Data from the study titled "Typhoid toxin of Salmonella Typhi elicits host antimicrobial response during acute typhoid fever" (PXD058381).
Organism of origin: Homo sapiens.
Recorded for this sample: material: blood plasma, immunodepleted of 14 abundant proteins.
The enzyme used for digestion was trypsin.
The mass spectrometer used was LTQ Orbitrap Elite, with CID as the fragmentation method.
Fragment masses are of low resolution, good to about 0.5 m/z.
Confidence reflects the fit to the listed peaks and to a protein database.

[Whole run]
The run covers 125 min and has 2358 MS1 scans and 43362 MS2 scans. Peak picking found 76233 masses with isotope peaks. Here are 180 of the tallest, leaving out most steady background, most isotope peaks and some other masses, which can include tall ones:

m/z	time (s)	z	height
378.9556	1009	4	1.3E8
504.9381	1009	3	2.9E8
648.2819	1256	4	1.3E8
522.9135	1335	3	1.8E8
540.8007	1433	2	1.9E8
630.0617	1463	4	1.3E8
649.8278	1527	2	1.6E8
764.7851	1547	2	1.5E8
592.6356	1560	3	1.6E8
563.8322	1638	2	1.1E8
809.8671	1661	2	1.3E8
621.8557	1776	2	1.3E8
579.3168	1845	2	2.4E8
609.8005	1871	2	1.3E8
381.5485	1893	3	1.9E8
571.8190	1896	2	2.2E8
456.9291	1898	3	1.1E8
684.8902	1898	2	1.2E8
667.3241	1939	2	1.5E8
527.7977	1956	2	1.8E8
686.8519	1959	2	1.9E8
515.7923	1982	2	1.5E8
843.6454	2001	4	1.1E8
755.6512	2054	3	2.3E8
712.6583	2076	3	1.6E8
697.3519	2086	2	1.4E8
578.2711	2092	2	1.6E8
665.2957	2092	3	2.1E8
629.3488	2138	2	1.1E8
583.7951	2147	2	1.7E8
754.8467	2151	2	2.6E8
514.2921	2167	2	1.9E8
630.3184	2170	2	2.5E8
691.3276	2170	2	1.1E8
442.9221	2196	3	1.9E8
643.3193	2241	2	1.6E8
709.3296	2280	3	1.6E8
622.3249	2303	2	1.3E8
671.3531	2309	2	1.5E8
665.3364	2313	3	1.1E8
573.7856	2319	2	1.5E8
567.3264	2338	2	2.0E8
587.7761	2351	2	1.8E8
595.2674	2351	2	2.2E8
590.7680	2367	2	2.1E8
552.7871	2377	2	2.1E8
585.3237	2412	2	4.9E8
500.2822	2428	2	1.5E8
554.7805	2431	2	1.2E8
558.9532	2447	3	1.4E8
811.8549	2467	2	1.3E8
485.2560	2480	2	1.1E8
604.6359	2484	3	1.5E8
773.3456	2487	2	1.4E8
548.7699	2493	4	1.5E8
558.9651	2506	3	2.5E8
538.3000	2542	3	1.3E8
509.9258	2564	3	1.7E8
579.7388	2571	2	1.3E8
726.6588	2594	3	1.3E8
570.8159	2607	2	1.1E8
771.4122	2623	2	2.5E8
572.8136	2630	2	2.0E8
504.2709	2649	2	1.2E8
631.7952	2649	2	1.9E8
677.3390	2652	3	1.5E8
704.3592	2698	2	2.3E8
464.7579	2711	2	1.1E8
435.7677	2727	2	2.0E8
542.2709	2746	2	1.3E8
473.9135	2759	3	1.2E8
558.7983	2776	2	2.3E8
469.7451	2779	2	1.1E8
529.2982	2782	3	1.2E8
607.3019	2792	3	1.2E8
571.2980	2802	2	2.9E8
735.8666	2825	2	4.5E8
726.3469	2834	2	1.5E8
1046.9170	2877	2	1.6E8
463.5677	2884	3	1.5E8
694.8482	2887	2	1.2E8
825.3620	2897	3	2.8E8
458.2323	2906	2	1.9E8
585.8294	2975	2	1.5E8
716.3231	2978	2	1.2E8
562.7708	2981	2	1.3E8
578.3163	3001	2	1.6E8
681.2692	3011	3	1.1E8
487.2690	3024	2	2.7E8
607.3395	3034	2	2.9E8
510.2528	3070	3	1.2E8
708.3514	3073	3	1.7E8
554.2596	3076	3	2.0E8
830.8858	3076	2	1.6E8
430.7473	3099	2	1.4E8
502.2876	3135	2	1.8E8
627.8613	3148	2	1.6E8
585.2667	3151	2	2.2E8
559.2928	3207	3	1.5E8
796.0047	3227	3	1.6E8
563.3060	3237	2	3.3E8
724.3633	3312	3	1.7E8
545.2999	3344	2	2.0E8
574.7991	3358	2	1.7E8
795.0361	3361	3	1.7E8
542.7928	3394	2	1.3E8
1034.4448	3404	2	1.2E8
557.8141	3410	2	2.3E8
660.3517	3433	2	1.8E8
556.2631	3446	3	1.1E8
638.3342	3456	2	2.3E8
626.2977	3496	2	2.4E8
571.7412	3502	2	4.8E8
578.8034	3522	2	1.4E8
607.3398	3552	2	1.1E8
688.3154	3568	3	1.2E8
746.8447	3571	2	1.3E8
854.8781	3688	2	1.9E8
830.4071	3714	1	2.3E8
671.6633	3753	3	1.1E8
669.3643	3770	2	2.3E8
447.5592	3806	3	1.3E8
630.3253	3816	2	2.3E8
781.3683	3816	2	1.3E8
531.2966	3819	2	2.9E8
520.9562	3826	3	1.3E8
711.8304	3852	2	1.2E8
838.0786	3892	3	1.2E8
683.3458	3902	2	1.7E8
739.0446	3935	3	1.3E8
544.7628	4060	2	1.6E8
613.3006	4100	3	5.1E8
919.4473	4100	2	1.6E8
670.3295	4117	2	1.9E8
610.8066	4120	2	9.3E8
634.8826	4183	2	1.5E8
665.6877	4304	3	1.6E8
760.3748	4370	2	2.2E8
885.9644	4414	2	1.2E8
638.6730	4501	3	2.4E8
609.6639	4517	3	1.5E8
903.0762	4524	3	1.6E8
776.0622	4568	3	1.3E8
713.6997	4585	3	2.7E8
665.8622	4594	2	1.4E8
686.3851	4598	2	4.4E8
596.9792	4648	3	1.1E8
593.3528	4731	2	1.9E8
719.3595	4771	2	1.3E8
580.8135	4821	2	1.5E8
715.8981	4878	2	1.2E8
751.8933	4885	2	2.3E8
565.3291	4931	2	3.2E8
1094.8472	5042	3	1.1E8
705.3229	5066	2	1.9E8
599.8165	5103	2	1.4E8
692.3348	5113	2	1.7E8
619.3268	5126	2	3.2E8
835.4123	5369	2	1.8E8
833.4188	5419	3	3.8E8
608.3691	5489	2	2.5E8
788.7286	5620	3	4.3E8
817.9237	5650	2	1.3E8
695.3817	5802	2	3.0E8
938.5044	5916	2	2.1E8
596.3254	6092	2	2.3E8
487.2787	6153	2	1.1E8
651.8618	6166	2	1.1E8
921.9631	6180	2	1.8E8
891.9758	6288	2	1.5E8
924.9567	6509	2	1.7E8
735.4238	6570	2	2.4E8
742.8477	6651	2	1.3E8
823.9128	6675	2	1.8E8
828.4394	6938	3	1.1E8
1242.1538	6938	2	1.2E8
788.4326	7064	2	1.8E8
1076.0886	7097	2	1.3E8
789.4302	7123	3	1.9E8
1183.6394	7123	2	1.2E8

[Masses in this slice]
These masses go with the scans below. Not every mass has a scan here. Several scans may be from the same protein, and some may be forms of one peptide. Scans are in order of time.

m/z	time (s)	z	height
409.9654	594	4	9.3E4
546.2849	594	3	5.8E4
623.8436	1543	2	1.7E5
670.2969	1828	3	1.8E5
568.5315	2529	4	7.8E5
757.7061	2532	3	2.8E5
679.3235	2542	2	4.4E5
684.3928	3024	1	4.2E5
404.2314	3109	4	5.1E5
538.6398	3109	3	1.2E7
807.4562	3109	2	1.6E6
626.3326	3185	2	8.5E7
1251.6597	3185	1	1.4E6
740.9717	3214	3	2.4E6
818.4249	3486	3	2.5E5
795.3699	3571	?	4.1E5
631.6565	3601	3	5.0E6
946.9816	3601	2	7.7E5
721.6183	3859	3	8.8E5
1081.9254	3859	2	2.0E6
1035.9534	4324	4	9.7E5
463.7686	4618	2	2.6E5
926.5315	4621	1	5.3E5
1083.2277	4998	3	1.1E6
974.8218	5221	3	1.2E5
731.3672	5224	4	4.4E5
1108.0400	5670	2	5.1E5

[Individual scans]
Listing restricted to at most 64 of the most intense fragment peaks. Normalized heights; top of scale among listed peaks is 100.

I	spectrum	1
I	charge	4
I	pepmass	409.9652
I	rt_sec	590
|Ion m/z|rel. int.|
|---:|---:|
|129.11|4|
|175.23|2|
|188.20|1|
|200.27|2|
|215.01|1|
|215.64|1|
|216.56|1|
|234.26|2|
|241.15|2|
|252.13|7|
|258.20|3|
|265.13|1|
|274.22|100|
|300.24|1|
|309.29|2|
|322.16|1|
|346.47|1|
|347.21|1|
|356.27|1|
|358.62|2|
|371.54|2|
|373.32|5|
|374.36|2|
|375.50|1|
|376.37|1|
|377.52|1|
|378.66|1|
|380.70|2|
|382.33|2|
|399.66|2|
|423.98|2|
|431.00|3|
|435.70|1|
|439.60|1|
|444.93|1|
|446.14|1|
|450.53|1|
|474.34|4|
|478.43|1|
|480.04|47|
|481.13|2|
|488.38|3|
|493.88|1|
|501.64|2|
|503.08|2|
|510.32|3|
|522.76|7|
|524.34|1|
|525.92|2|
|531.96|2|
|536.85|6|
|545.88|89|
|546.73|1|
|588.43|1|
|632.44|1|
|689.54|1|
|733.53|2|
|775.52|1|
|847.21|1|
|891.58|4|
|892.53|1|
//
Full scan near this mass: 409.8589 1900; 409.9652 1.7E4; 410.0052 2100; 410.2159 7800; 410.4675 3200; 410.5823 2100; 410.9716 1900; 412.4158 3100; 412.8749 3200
What each peak is: 431.00 is y3 | 380.70 is y6 2+ | 501.64 is y8-H2O 2+ | 545.88 is y4 or b9 2+
Call: QFLDLMETIDKQR [95%]
From: Leucine-rich repeat-containing protein 45 (LRRC45, Q96CN5)

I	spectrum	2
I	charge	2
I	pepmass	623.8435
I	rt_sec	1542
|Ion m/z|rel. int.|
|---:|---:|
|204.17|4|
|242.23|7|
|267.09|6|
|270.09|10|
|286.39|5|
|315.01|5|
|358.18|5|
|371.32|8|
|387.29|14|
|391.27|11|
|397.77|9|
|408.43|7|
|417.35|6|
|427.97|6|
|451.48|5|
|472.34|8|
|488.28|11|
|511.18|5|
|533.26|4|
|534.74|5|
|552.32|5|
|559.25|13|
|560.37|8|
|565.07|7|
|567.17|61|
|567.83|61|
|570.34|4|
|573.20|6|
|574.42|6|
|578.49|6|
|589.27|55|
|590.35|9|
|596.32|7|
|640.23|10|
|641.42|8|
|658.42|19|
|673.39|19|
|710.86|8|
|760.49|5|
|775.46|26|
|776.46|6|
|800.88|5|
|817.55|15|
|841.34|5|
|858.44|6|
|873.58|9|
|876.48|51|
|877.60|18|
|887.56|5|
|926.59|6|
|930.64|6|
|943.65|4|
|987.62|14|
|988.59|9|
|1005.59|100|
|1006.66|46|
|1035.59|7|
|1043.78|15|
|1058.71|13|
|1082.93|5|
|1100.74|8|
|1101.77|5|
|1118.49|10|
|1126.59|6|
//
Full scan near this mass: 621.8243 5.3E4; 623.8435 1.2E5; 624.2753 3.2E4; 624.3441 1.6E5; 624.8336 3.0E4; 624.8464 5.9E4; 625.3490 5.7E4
What each peak is: 204.17 is y2 | 417.35 is y4 | 488.28 is y5 | 589.27 is y6 | 775.46 is y7 | 876.48 is y8 | 1005.59 is y9 | 567.17 is y10 2+ | 242.23 is b2 | 371.32 is b3 | 472.34 is b4 | 658.42 is b5 | 1100.74 is b10 | 858.44 is y8-H2O | 987.62 is y9-H2O | 926.59 is b8-H2O | 590.35 is y6 M+1 | 776.46 is y7 M+1 | 877.60 is y8 M+1 | 988.59 is y9-H2O M+1 | 1006.66 is y9 M+1 | 1101.77 is b10 M+1
Call: LKETWTANVGK [99%]
From: Prothrombin (F2, P00734)

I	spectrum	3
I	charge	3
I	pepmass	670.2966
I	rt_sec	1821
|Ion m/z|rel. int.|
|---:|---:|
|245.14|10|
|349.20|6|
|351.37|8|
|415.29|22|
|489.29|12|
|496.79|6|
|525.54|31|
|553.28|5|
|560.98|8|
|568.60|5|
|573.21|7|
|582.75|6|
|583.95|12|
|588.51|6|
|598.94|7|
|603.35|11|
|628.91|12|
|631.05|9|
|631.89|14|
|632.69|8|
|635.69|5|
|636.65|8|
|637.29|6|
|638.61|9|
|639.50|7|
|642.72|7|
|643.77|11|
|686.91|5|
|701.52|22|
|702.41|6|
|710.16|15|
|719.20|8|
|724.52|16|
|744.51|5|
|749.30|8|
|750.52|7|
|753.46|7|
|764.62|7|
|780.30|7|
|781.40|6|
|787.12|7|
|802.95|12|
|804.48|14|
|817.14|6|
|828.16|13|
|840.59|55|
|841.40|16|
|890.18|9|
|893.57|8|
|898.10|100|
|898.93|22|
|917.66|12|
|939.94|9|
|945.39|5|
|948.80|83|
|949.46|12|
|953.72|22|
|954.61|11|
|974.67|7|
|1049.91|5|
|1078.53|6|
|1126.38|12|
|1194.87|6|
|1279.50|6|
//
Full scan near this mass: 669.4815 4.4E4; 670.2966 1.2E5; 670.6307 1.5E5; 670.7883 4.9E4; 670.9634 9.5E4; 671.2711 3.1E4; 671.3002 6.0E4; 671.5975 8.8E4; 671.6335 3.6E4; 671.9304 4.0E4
What each peak is: 489.29 is y4 | 245.14 is y4 2+ | 351.37 is y6 2+ | 415.29 is y7 2+ | 496.79 is y8 2+ | 525.54 is y9 2+ | 560.98 is y10 2+ | 710.16 is y12 2+ | 840.59 is y14 2+ | 898.10 is y15 2+ | 948.80 is y16 2+ | 573.21 is b5-H2O | 701.52 is y6 or y12-NH3 2+
Call: ITDNM[+15.9949]FC[+47.9847]AGYKPDEGKR [85%]; or something unlisted [15%]
From: Prothrombin (F2, P00734)

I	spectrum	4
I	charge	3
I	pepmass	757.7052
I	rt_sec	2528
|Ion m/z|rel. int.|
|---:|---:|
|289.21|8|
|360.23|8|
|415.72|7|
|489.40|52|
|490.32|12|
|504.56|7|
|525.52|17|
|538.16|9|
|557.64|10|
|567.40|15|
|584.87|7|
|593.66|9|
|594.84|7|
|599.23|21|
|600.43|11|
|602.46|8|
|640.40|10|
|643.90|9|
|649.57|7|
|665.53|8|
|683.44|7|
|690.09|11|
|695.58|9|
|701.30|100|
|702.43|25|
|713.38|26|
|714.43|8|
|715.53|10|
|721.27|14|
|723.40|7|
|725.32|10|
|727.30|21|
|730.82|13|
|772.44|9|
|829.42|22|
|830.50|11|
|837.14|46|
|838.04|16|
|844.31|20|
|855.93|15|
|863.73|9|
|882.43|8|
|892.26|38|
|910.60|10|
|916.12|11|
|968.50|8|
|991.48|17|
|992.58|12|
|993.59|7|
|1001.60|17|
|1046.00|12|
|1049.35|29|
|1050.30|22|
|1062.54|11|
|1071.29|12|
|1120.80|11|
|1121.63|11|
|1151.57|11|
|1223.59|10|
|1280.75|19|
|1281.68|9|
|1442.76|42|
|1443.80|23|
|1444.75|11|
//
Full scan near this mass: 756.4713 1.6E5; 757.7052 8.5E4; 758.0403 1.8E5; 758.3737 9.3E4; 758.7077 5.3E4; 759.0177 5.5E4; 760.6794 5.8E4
Against scan 3, the neutral mass is about 262.23 Da heavier. The peaks in common include that scan's y4, y7 2+ and y9 2+.
What each peak is: 360.23 is y3 | 489.40 is y4 | 701.30 is y6 | 829.42 is y7 | 415.72 is y7 2+ | 525.52 is y9 2+ | 1280.75 is y11 | 837.14 is y14 2+ | 1001.60 is y17 2+ | 599.23 is b5 | 713.38 is b6 | 844.31 is b7 | 991.48 is b8 | 1151.57 is b9 | 640.40 is b11 2+ | 1442.76 is b12 | 892.26 is b15 2+ | 683.44 is y6-H2O | 567.40 is b9-H2O 2+ | 1049.35 is y9 or b18 2+ | 490.32 is y4 M+1 | 600.43 is b5 M+1 | 702.43 is y6 M+1 | 830.50 is y7 M+1 | 1281.68 is y11 M+1 | 1443.80 is b12 M+1
Call: IRITDNMFC[+57.0215]AGYKPDEGKR [99%]
From: Prothrombin (F2, P00734)

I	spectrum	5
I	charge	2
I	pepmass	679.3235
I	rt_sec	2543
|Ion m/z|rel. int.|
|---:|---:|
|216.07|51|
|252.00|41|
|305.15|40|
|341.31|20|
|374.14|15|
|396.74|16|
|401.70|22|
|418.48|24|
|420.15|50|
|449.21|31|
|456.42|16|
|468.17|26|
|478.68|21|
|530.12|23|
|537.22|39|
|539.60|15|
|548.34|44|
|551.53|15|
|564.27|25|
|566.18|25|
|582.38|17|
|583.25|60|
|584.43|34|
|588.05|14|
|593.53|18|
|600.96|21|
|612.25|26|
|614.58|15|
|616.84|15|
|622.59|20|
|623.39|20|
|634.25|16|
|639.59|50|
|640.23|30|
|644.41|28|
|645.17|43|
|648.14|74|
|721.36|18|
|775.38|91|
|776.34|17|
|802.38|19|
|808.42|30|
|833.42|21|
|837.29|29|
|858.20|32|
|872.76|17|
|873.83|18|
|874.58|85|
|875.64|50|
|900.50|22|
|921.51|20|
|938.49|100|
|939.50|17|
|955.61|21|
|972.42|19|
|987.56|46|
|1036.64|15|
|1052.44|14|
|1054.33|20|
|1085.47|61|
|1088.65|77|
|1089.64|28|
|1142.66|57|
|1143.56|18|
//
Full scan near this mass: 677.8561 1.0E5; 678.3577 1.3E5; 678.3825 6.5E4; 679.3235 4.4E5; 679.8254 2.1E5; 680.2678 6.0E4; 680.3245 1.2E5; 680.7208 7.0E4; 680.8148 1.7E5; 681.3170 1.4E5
What each peak is: 305.15 is y3 | 548.34 is y6 | 775.38 is y8 | 938.49 is y9 | 1085.47 is y10 | 1142.66 is y11 | 622.59 is y12 2+ | 216.07 is b2 | 583.25 is b5 | 566.18 is b5-NH3 | 420.15 is y4 or b4 | 776.34 is y8 M+1 | 939.50 is y9 M+1 | 1143.56 is y11 M+1
Call: NTGFYLNGADSAK [99%]
From: Beta-2-glycoprotein 1 (APOH, P02749)

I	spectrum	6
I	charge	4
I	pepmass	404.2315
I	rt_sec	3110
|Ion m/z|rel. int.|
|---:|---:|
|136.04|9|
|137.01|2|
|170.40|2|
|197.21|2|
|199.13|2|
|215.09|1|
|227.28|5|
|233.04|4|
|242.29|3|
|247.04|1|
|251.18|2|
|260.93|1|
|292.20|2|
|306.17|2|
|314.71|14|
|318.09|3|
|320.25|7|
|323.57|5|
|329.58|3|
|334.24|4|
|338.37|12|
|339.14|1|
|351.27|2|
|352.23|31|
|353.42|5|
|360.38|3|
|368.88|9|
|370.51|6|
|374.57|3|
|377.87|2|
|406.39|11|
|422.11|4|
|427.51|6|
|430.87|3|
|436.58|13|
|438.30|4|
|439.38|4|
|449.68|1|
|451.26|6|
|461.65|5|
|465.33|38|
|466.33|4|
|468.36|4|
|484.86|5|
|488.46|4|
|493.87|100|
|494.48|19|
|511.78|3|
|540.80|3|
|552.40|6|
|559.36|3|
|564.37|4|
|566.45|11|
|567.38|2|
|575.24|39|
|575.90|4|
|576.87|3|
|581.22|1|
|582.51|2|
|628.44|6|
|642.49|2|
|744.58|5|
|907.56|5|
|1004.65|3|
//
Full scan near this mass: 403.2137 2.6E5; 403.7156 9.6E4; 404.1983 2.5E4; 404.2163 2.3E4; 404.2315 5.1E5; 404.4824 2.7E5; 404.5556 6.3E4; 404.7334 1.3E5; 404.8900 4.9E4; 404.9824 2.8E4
What each peak is: 352.23 is y3 | 465.33 is y4 | 628.44 is y5 | 314.71 is y5 2+ | 242.29 is b2 | 566.45 is b5 | 436.58 is b8 2+ | 493.87 is b9 2+ | 575.24 is b10 2+ | 334.24 is y3-H2O | 484.86 is b9-H2O 2+ | 136.04 is imm(Y) | 353.42 is y3 M+1 | 466.33 is y4 M+1 | 567.38 is b5 M+1
Call: LKKPVAFSDYIHPV [99%]
From: Prothrombin (F2, P00734)

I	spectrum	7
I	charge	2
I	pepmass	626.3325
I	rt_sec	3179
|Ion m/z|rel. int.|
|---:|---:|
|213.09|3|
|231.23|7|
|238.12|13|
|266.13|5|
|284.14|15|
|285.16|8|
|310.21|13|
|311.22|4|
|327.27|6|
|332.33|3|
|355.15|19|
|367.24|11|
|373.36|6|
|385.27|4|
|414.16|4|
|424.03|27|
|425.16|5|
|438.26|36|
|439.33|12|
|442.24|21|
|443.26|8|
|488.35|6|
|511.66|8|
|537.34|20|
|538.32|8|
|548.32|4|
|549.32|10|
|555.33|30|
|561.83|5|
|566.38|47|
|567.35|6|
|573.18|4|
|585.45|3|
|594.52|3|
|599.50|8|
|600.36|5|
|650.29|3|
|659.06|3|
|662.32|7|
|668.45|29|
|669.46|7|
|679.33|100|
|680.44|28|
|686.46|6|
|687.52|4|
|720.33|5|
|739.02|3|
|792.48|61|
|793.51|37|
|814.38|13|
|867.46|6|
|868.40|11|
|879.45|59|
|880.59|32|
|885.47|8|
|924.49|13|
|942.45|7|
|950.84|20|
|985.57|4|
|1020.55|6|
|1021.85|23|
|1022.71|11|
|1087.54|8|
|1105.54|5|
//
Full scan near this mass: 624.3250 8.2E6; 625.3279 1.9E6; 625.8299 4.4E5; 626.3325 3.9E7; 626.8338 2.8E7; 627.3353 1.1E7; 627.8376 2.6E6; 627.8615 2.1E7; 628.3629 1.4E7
What each peak is: 310.21 is y2 | 367.24 is y3 | 438.26 is y4 | 566.38 is y5 | 679.33 is y6 | 792.48 is y7 | 879.45 is y8 | 950.84 is y9 | 1021.85 is y10 | 561.83 is y11 2+ | 231.23 is b2 | 373.36 is b4 | 573.18 is b6 | 686.46 is b7 | 814.38 is b8 | 885.47 is b9 | 942.45 is b10 | 548.32 is y5-H2O | 549.32 is y5-NH3 | 662.32 is y6-NH3 | 213.09 is b2-H2O | 284.14 is b3-H2O | 355.15 is b4-H2O | 442.24 is b5-H2O | 555.33 is b6-H2O | 668.45 is b7-H2O | 867.46 is b9-H2O | 868.40 is b9-NH3 | 924.49 is b10-H2O | 1087.54 is b11-H2O | 439.33 is y4 M+1 | 443.26 is b5-H2O M+1 | 567.35 is y5 M+1 | 669.46 is b7-H2O M+1 | 680.44 is y6 M+1 | 793.51 is y7 M+1 | 880.59 is y8 M+1 | 1022.71 is y10 M+1
Call: ETAASLLQAGYK [99%]
From: Prothrombin (F2, P00734)

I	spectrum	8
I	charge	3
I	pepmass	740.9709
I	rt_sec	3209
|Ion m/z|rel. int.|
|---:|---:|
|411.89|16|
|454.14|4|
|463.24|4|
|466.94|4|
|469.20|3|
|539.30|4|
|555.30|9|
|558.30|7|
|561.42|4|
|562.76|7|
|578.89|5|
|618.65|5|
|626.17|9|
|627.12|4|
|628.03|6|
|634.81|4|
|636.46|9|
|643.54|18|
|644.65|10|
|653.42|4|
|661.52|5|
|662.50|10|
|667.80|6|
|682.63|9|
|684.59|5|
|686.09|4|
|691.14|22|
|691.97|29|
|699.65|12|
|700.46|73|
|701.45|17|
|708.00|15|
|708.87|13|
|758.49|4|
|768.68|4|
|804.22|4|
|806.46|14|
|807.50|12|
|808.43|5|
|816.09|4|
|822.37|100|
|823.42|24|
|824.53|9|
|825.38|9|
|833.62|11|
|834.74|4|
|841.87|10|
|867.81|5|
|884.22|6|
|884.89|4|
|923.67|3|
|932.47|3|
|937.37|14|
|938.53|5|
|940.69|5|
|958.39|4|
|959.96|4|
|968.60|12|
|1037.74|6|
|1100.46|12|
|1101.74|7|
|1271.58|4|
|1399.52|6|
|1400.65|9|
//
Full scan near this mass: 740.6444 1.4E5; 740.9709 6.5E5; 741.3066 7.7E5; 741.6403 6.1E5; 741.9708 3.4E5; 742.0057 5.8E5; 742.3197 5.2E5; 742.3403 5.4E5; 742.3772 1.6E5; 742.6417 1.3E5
What each peak is: 578.89 is y10 2+ | 1271.58 is y11 | 636.46 is y11 2+ | 1399.52 is y12 | 700.46 is y12 2+ | 411.89 is b8 2+ | 804.22 is b8-H2O | 958.39 is b18-H2O 2+
Call: YNDEGGGEQDTEAYDMSALR [90%]
From: Cadherin-22 (CDH22, Q9UJ99)

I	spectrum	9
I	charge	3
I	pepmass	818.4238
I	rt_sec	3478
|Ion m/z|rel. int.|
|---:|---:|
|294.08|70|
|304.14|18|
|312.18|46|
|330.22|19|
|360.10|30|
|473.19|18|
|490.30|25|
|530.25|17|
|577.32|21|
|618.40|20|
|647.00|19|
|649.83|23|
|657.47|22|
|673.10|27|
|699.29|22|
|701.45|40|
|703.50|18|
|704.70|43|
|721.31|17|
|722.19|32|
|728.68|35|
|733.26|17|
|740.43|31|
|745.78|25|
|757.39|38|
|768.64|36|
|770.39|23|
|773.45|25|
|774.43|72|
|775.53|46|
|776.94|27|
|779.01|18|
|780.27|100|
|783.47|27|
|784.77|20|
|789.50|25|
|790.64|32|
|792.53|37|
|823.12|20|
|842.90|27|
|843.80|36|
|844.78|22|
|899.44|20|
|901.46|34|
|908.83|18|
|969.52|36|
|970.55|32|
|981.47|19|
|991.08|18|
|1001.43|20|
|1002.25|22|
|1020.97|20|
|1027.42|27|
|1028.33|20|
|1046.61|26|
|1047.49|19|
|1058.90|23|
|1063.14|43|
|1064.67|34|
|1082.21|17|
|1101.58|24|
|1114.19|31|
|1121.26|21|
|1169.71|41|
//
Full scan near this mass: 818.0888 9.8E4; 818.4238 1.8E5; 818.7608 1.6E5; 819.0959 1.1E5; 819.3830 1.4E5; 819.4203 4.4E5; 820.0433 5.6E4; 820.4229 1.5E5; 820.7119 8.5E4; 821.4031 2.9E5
What each peak is: 657.47 is y7 | 770.39 is y8 | 969.52 is y10 | 647.00 is y12 2+ | 704.70 is y13 2+ | 1169.71 is y21 2+ | 780.27 is y21 3+ | 1046.61 is b9 | 649.83 is b11 2+ | 842.90 is b14 2+ | 899.44 is b15 2+ | 1027.42 is b18 2+ | 1063.14 is y19 2+ or b19 2+ | 1047.49 is b9 M+1
Call: DGRPEIQLHN[+0.9840]HWAQLTVGAGPR [20%]; or DGR[+0.9840]PEIQLHNHWAQLTVGAGPR [5%]; or DGRPEIQ[+0.9840]LHNHWAQLTVGAGPR [5%]; or something unlisted [70%]
From: Sex hormone-binding globulin (SHBG, P04278), if the peptide is right

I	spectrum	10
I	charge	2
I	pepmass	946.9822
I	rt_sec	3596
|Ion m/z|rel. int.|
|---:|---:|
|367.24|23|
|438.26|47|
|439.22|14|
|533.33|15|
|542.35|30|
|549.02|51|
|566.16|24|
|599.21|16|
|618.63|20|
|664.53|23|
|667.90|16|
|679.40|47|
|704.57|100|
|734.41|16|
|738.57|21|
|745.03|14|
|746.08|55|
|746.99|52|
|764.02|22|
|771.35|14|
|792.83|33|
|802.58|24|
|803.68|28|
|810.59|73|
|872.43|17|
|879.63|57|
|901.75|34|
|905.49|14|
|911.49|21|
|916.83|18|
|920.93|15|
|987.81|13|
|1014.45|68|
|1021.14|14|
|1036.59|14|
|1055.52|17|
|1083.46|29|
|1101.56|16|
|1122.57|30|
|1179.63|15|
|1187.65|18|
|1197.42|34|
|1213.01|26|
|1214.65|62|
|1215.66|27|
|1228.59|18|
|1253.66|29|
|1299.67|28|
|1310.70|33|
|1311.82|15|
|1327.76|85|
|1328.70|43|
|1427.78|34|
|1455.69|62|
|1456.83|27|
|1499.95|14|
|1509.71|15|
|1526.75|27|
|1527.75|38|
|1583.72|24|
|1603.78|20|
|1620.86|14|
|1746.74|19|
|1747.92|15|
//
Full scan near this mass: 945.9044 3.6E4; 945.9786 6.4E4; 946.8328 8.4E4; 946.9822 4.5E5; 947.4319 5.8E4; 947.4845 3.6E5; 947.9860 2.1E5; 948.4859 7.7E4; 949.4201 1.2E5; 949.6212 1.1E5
Compared with scan 7, the neutral mass is about 641.30 Da heavier. The peaks in common include scan 7's y3, y4, y5, y6 and y8. Shifted by that mass: that scan's b2 to 872.43 (b7 here), b4 to 1014.45 (b9 here), b6 to 1214.65 (b11 here), b7 to 1327.76 (b12 here), b8 to 1455.69 (b13 here).
What each peak is: 367.24 is y3 | 438.26 is y4 | 566.16 is y5 | 679.40 is y6 | 879.63 is y8 | 1122.57 is y11 | 704.57 is y13 2+ | 810.59 is y15 2+ | 771.35 is b6 | 872.43 is b7 | 1014.45 is b9 | 1101.56 is b10 | 1214.65 is b11 | 1327.76 is b12 | 664.53 is b12 2+ | 1455.69 is b13 | 1526.75 is b14 | 764.02 is b14 2+ | 1583.72 is b15 | 1746.74 is b16 | 1083.46 is b10-H2O | 1310.70 is b12-NH3 | 1509.71 is b14-NH3 | 1299.67 is a12 | 792.83 is y7 or b15 2+ | 439.22 is y4 M+1 | 1215.66 is b11 M+1 | 1311.82 is b12-NH3 M+1 | 1328.70 is b12 M+1 | 1456.83 is b13 M+1 | 1747.92 is b16 M+1
Call: C[+57.0215]LPDRETAASLLQAGYK [99%]
From: Prothrombin (F2, P00734)

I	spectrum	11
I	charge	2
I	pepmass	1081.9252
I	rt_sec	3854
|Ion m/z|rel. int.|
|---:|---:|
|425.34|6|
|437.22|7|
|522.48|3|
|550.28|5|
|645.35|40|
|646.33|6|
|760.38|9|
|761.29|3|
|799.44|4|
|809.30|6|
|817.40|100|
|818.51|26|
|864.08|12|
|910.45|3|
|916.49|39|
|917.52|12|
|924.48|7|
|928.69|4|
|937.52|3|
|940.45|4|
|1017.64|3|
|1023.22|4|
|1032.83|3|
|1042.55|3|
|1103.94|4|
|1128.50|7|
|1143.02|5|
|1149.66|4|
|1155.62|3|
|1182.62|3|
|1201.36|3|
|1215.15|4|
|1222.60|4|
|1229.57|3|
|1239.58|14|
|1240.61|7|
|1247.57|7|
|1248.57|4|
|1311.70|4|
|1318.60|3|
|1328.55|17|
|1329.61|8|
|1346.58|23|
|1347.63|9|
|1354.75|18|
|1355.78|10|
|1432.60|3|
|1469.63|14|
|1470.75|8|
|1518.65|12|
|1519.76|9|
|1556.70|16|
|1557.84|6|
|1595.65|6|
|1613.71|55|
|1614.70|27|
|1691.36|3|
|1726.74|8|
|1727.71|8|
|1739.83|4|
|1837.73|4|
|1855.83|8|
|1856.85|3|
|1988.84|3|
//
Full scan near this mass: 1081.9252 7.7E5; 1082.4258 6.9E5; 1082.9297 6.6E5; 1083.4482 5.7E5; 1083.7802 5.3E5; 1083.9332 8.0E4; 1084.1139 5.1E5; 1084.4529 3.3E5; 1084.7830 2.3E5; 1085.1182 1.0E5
What each peak is: 425.34 is y3 | 645.35 is y5 | 760.38 is y6 | 817.40 is y7 | 916.49 is y8 | 1239.58 is y10 | 1354.75 is y11 | 1469.63 is y12 | 1556.70 is y13 | 1613.71 is y14 | 1726.74 is y15 | 864.08 is y15 2+ | 1855.83 is y16 | 928.69 is y16 2+ | 437.22 is b3 | 550.28 is b4 | 809.30 is b7 | 924.48 is b8 | 1247.57 is b10 | 1346.58 is b11 | 1518.65 is b13 | 1988.84 is b17 | 799.44 is y7-H2O | 1222.60 is y10-NH3 | 1595.65 is y14-H2O | 1837.73 is y16-H2O | 1229.57 is b10-H2O | 1328.55 is b11-H2O | 1318.60 is a11 | 646.33 is y5 M+1 | 761.29 is y6 M+1 | 818.51 is y7 M+1 | 917.52 is y8 M+1 | 1240.61 is y10 M+1 | 1248.57 is b10 M+1 | 1329.61 is b11-H2O M+1 | 1347.63 is b11 M+1 | 1355.78 is y11 M+1 | 1470.75 is y12 M+1 | 1519.76 is b13 M+1 | 1557.84 is y13 M+1 | 1614.70 is y14 M+1 | 1727.71 is y15 M+1 | 1856.85 is y16 M+1
Call: FC[+57.0215]EIGSDDC[+57.0215]YVGDGYSYR [99%]
From: Factor VII-activating protease (HABP2, Q14520)

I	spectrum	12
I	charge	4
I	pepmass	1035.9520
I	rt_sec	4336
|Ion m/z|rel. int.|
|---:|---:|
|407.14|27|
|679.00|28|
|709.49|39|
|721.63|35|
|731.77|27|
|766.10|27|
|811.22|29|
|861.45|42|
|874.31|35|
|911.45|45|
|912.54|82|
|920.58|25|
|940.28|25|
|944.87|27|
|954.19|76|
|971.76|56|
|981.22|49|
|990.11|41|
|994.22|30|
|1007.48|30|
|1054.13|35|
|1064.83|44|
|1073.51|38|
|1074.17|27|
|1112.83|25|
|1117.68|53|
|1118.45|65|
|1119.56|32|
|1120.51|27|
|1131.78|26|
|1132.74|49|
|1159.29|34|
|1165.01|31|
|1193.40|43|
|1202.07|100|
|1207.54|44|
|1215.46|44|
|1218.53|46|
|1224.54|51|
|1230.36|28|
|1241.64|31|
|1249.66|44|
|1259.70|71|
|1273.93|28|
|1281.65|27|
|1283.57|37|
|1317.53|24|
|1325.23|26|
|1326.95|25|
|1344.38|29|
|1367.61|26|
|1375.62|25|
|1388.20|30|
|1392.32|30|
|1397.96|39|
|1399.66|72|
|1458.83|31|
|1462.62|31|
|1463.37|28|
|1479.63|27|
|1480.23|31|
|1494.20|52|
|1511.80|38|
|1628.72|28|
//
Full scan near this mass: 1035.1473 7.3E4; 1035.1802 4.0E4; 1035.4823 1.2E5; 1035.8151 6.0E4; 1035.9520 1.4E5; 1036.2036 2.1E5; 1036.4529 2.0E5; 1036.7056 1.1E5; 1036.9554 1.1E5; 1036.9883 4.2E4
What each peak is: 861.45 is y8 | 954.19 is y18 2+ | 679.00 is y19 3+ | 1224.54 is y23 2+ | 1259.70 is y24 2+ | 1118.45 is y31 3+ | 1207.54 is y33 3+ | 1218.53 is b10 | 1462.62 is b12 | 731.77 is b12 2+ | 1117.68 is b19 2+ | 1202.07 is b33 3+ | 944.87 is y18-H2O 2+
Call: QLYDHMIDDSMIC[+57.0215]AGNLQKPGQDTC[+57.0215]QGDSGGPLTC[+57.0215]EK selected as M+1 [45%]; or QLYDHMIDDSMIC[+57.0215]AGN[+0.9840]LQKPGQDTC[+57.0215]QGDSGGPLTC[+57.0215]EK [30%]; or something unlisted [25%]
From: Factor VII-activating protease (HABP2, Q14520), if the peptide is right

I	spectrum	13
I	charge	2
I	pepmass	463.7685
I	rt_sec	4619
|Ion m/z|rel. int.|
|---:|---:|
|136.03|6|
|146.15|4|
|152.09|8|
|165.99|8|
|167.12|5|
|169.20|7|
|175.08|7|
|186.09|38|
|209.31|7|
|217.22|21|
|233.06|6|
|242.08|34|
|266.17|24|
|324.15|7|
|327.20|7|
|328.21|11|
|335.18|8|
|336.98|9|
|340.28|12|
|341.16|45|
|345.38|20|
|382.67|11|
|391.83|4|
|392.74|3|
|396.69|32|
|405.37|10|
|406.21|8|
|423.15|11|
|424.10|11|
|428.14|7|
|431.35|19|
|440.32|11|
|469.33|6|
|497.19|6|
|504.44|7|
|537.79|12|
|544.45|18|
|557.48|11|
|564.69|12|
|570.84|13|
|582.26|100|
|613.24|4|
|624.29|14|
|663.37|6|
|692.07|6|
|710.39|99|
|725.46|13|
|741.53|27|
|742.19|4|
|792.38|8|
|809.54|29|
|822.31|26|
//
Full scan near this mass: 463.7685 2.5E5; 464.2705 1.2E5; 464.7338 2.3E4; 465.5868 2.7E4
What each peak is: 217.22 is y2 | 345.38 is y3 | 557.48 is y5 | 741.53 is y7 | 186.09 is b2 | 469.33 is b5 | 582.26 is b6 | 710.39 is b7 | 809.54 is b8 | 327.20 is y3-H2O | 328.21 is y3-NH3 | 169.20 is b2-NH3 | 266.17 is b3-NH3 | 792.38 is b8-NH3
Call: GQPSVLQVV [99%]
From: Prothrombin (F2, P00734)

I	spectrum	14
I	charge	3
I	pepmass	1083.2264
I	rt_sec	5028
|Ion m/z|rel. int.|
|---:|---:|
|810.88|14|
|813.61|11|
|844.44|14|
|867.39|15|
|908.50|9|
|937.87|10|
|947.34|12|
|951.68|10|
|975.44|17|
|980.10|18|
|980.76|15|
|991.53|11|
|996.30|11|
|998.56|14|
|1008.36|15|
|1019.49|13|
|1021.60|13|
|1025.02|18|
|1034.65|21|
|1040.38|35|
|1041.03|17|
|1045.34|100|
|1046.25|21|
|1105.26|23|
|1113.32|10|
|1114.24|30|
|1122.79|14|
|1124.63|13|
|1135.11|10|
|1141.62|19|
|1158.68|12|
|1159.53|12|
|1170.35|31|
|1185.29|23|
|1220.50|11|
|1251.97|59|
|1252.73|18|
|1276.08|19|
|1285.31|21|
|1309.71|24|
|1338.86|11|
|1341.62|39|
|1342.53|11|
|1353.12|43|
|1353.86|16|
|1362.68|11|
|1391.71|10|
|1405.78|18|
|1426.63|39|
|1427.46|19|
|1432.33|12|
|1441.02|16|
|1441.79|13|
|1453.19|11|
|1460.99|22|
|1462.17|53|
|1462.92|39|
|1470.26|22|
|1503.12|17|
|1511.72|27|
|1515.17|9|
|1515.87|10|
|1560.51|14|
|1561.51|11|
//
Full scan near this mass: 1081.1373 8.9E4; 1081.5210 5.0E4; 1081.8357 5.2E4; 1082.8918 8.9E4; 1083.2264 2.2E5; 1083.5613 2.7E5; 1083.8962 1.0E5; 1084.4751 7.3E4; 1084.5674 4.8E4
What each peak is: 810.88 is y15 2+ | 1045.34 is y19 2+ | 1114.24 is y20 2+ | 1170.35 is y21 2+ | 1251.97 is y22 2+ | 1309.71 is y23 2+ | 1353.12 is y24 2+ | 1426.63 is y25 2+ | 1462.17 is y26 2+ | 1511.72 is y27 2+ | 1560.51 is y28 2+ | 908.50 is b8 | 1021.60 is b9 | 1158.68 is b10 | 998.56 is b17 2+ | 1341.62 is b24 2+ | 1405.78 is b25 2+ | 1391.71 is y13-NH3 | 951.68 is y9 or y25 3+
Call: KPVAFSDYIHPVC[+57.0215]LPDRETAASLLQ[+0.9840]AGYK [50%]; or something unlisted [50%]
From: Prothrombin (F2, P00734), if the peptide is right

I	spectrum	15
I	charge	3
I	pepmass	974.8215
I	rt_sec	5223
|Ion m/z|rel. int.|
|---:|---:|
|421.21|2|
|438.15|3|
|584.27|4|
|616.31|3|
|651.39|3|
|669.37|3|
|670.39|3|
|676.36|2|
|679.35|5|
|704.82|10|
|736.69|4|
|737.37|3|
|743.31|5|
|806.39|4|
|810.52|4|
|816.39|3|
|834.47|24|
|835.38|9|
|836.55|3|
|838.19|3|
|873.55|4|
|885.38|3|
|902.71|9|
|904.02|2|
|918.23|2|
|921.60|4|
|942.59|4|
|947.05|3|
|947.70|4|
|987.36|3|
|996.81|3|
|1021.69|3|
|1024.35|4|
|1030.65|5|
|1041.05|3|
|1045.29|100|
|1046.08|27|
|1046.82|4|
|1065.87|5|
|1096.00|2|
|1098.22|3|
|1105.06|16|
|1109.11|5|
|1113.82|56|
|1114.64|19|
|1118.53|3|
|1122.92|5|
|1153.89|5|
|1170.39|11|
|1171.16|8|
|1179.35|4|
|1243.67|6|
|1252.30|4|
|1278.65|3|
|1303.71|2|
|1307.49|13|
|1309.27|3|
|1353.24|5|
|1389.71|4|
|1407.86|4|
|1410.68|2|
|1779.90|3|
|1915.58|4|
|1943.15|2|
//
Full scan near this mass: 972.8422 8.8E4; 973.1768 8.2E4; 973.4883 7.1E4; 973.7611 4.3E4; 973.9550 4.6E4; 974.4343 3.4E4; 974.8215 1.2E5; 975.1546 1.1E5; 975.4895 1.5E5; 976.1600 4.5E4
Against scan 10, this peptide measures about 1029.49 Da heavier. Recurring here: that scan's y4, y13 2+ and y15 2+. Shifted by that mass, divided by the ion's charge: that scan's b12 2+ to 1179.35 (b21 2+ here), b14 2+ to 1278.65 (b23 2+ here).
What each peak is: 438.15 is y4 | 1021.69 is y10 | 1407.86 is y13 | 704.82 is y13 2+ | 810.52 is y15 2+ | 947.05 is y17 2+ | 996.81 is y18 2+ | 1045.29 is y19 2+ | 1113.82 is y20 2+ | 1309.27 is y23 2+ | 584.27 is b5 | 834.47 is b7 | 1030.65 is b9 | 1303.71 is b11 | 1179.35 is b21 2+ | 1278.65 is b23 2+ | 1307.49 is b24 2+ | 816.39 is b7-H2O | 1105.06 is y20-H2O 2+ or y20-NH3 2+ | 1170.39 is y21 2+ or b21-H2O 2+ | 835.38 is b7 M+1
Call: AFSDYIHPVC[+57.0215]LPDRETAASLLQAGYK [99%]
From: Prothrombin (F2, P00734)

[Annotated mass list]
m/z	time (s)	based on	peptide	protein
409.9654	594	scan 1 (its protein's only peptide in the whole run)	QFLDLMETIDKQR	LRRC45 (rests on one peptide)
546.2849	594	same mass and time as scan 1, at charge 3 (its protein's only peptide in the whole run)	QFLDLMETIDKQR	LRRC45 (rests on one peptide)
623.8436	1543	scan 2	LKETWTANVGK	F2
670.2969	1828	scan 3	ITDNM[+15.9949]FC[+47.9847]AGYKPDEGKR	F2
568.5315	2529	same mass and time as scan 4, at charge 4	IRITDNMFC[+57.0215]AGYKPDEGKR	F2
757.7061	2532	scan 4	IRITDNMFC[+57.0215]AGYKPDEGKR	F2
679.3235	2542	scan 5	NTGFYLNGADSAK	APOH
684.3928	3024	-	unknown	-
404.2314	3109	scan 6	LKKPVAFSDYIHPV	F2
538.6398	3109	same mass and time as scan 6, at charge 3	LKKPVAFSDYIHPV	F2
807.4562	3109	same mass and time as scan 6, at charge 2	LKKPVAFSDYIHPV	F2
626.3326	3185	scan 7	ETAASLLQAGYK	F2
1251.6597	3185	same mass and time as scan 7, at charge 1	ETAASLLQAGYK	F2
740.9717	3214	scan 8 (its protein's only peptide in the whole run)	YNDEGGGEQDTEAYDMSALR	CDH22 (rests on one peptide)
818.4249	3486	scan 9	DGRPEIQLHN[+0.9840]HWAQLTVGAGPR (only a guess)	SHBG, if the peptide is right
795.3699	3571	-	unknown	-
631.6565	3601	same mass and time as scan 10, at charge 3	C[+57.0215]LPDRETAASLLQAGYK	F2
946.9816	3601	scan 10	C[+57.0215]LPDRETAASLLQAGYK	F2
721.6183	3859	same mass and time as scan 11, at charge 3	FC[+57.0215]EIGSDDC[+57.0215]YVGDGYSYR	HABP2
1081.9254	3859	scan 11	FC[+57.0215]EIGSDDC[+57.0215]YVGDGYSYR	HABP2
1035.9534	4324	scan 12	QLYDHMIDDSMIC[+57.0215]AGNLQKPGQDTC[+57.0215]QGDSGGPLTC[+57.0215]EK selected as M+1 (only a guess)	HABP2, if the peptide is right
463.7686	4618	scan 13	GQPSVLQVV	F2
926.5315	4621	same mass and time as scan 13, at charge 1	GQPSVLQVV	F2
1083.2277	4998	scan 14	KPVAFSDYIHPVC[+57.0215]LPDRETAASLLQ[+0.9840]AGYK (uncertain)	F2, if the peptide is right
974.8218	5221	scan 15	AFSDYIHPVC[+57.0215]LPDRETAASLLQAGYK	F2
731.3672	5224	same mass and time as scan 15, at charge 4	AFSDYIHPVC[+57.0215]LPDRETAASLLQAGYK	F2
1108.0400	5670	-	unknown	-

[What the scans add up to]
- Scans 2, 3, 4, 6, 7, 10, 13 and 15: 8 peptides of Prothrombin (F2, P00734). These scans cover residues 468-498, 507-526 and 542-560 of its 622 residues. Scan 14 may belong here too.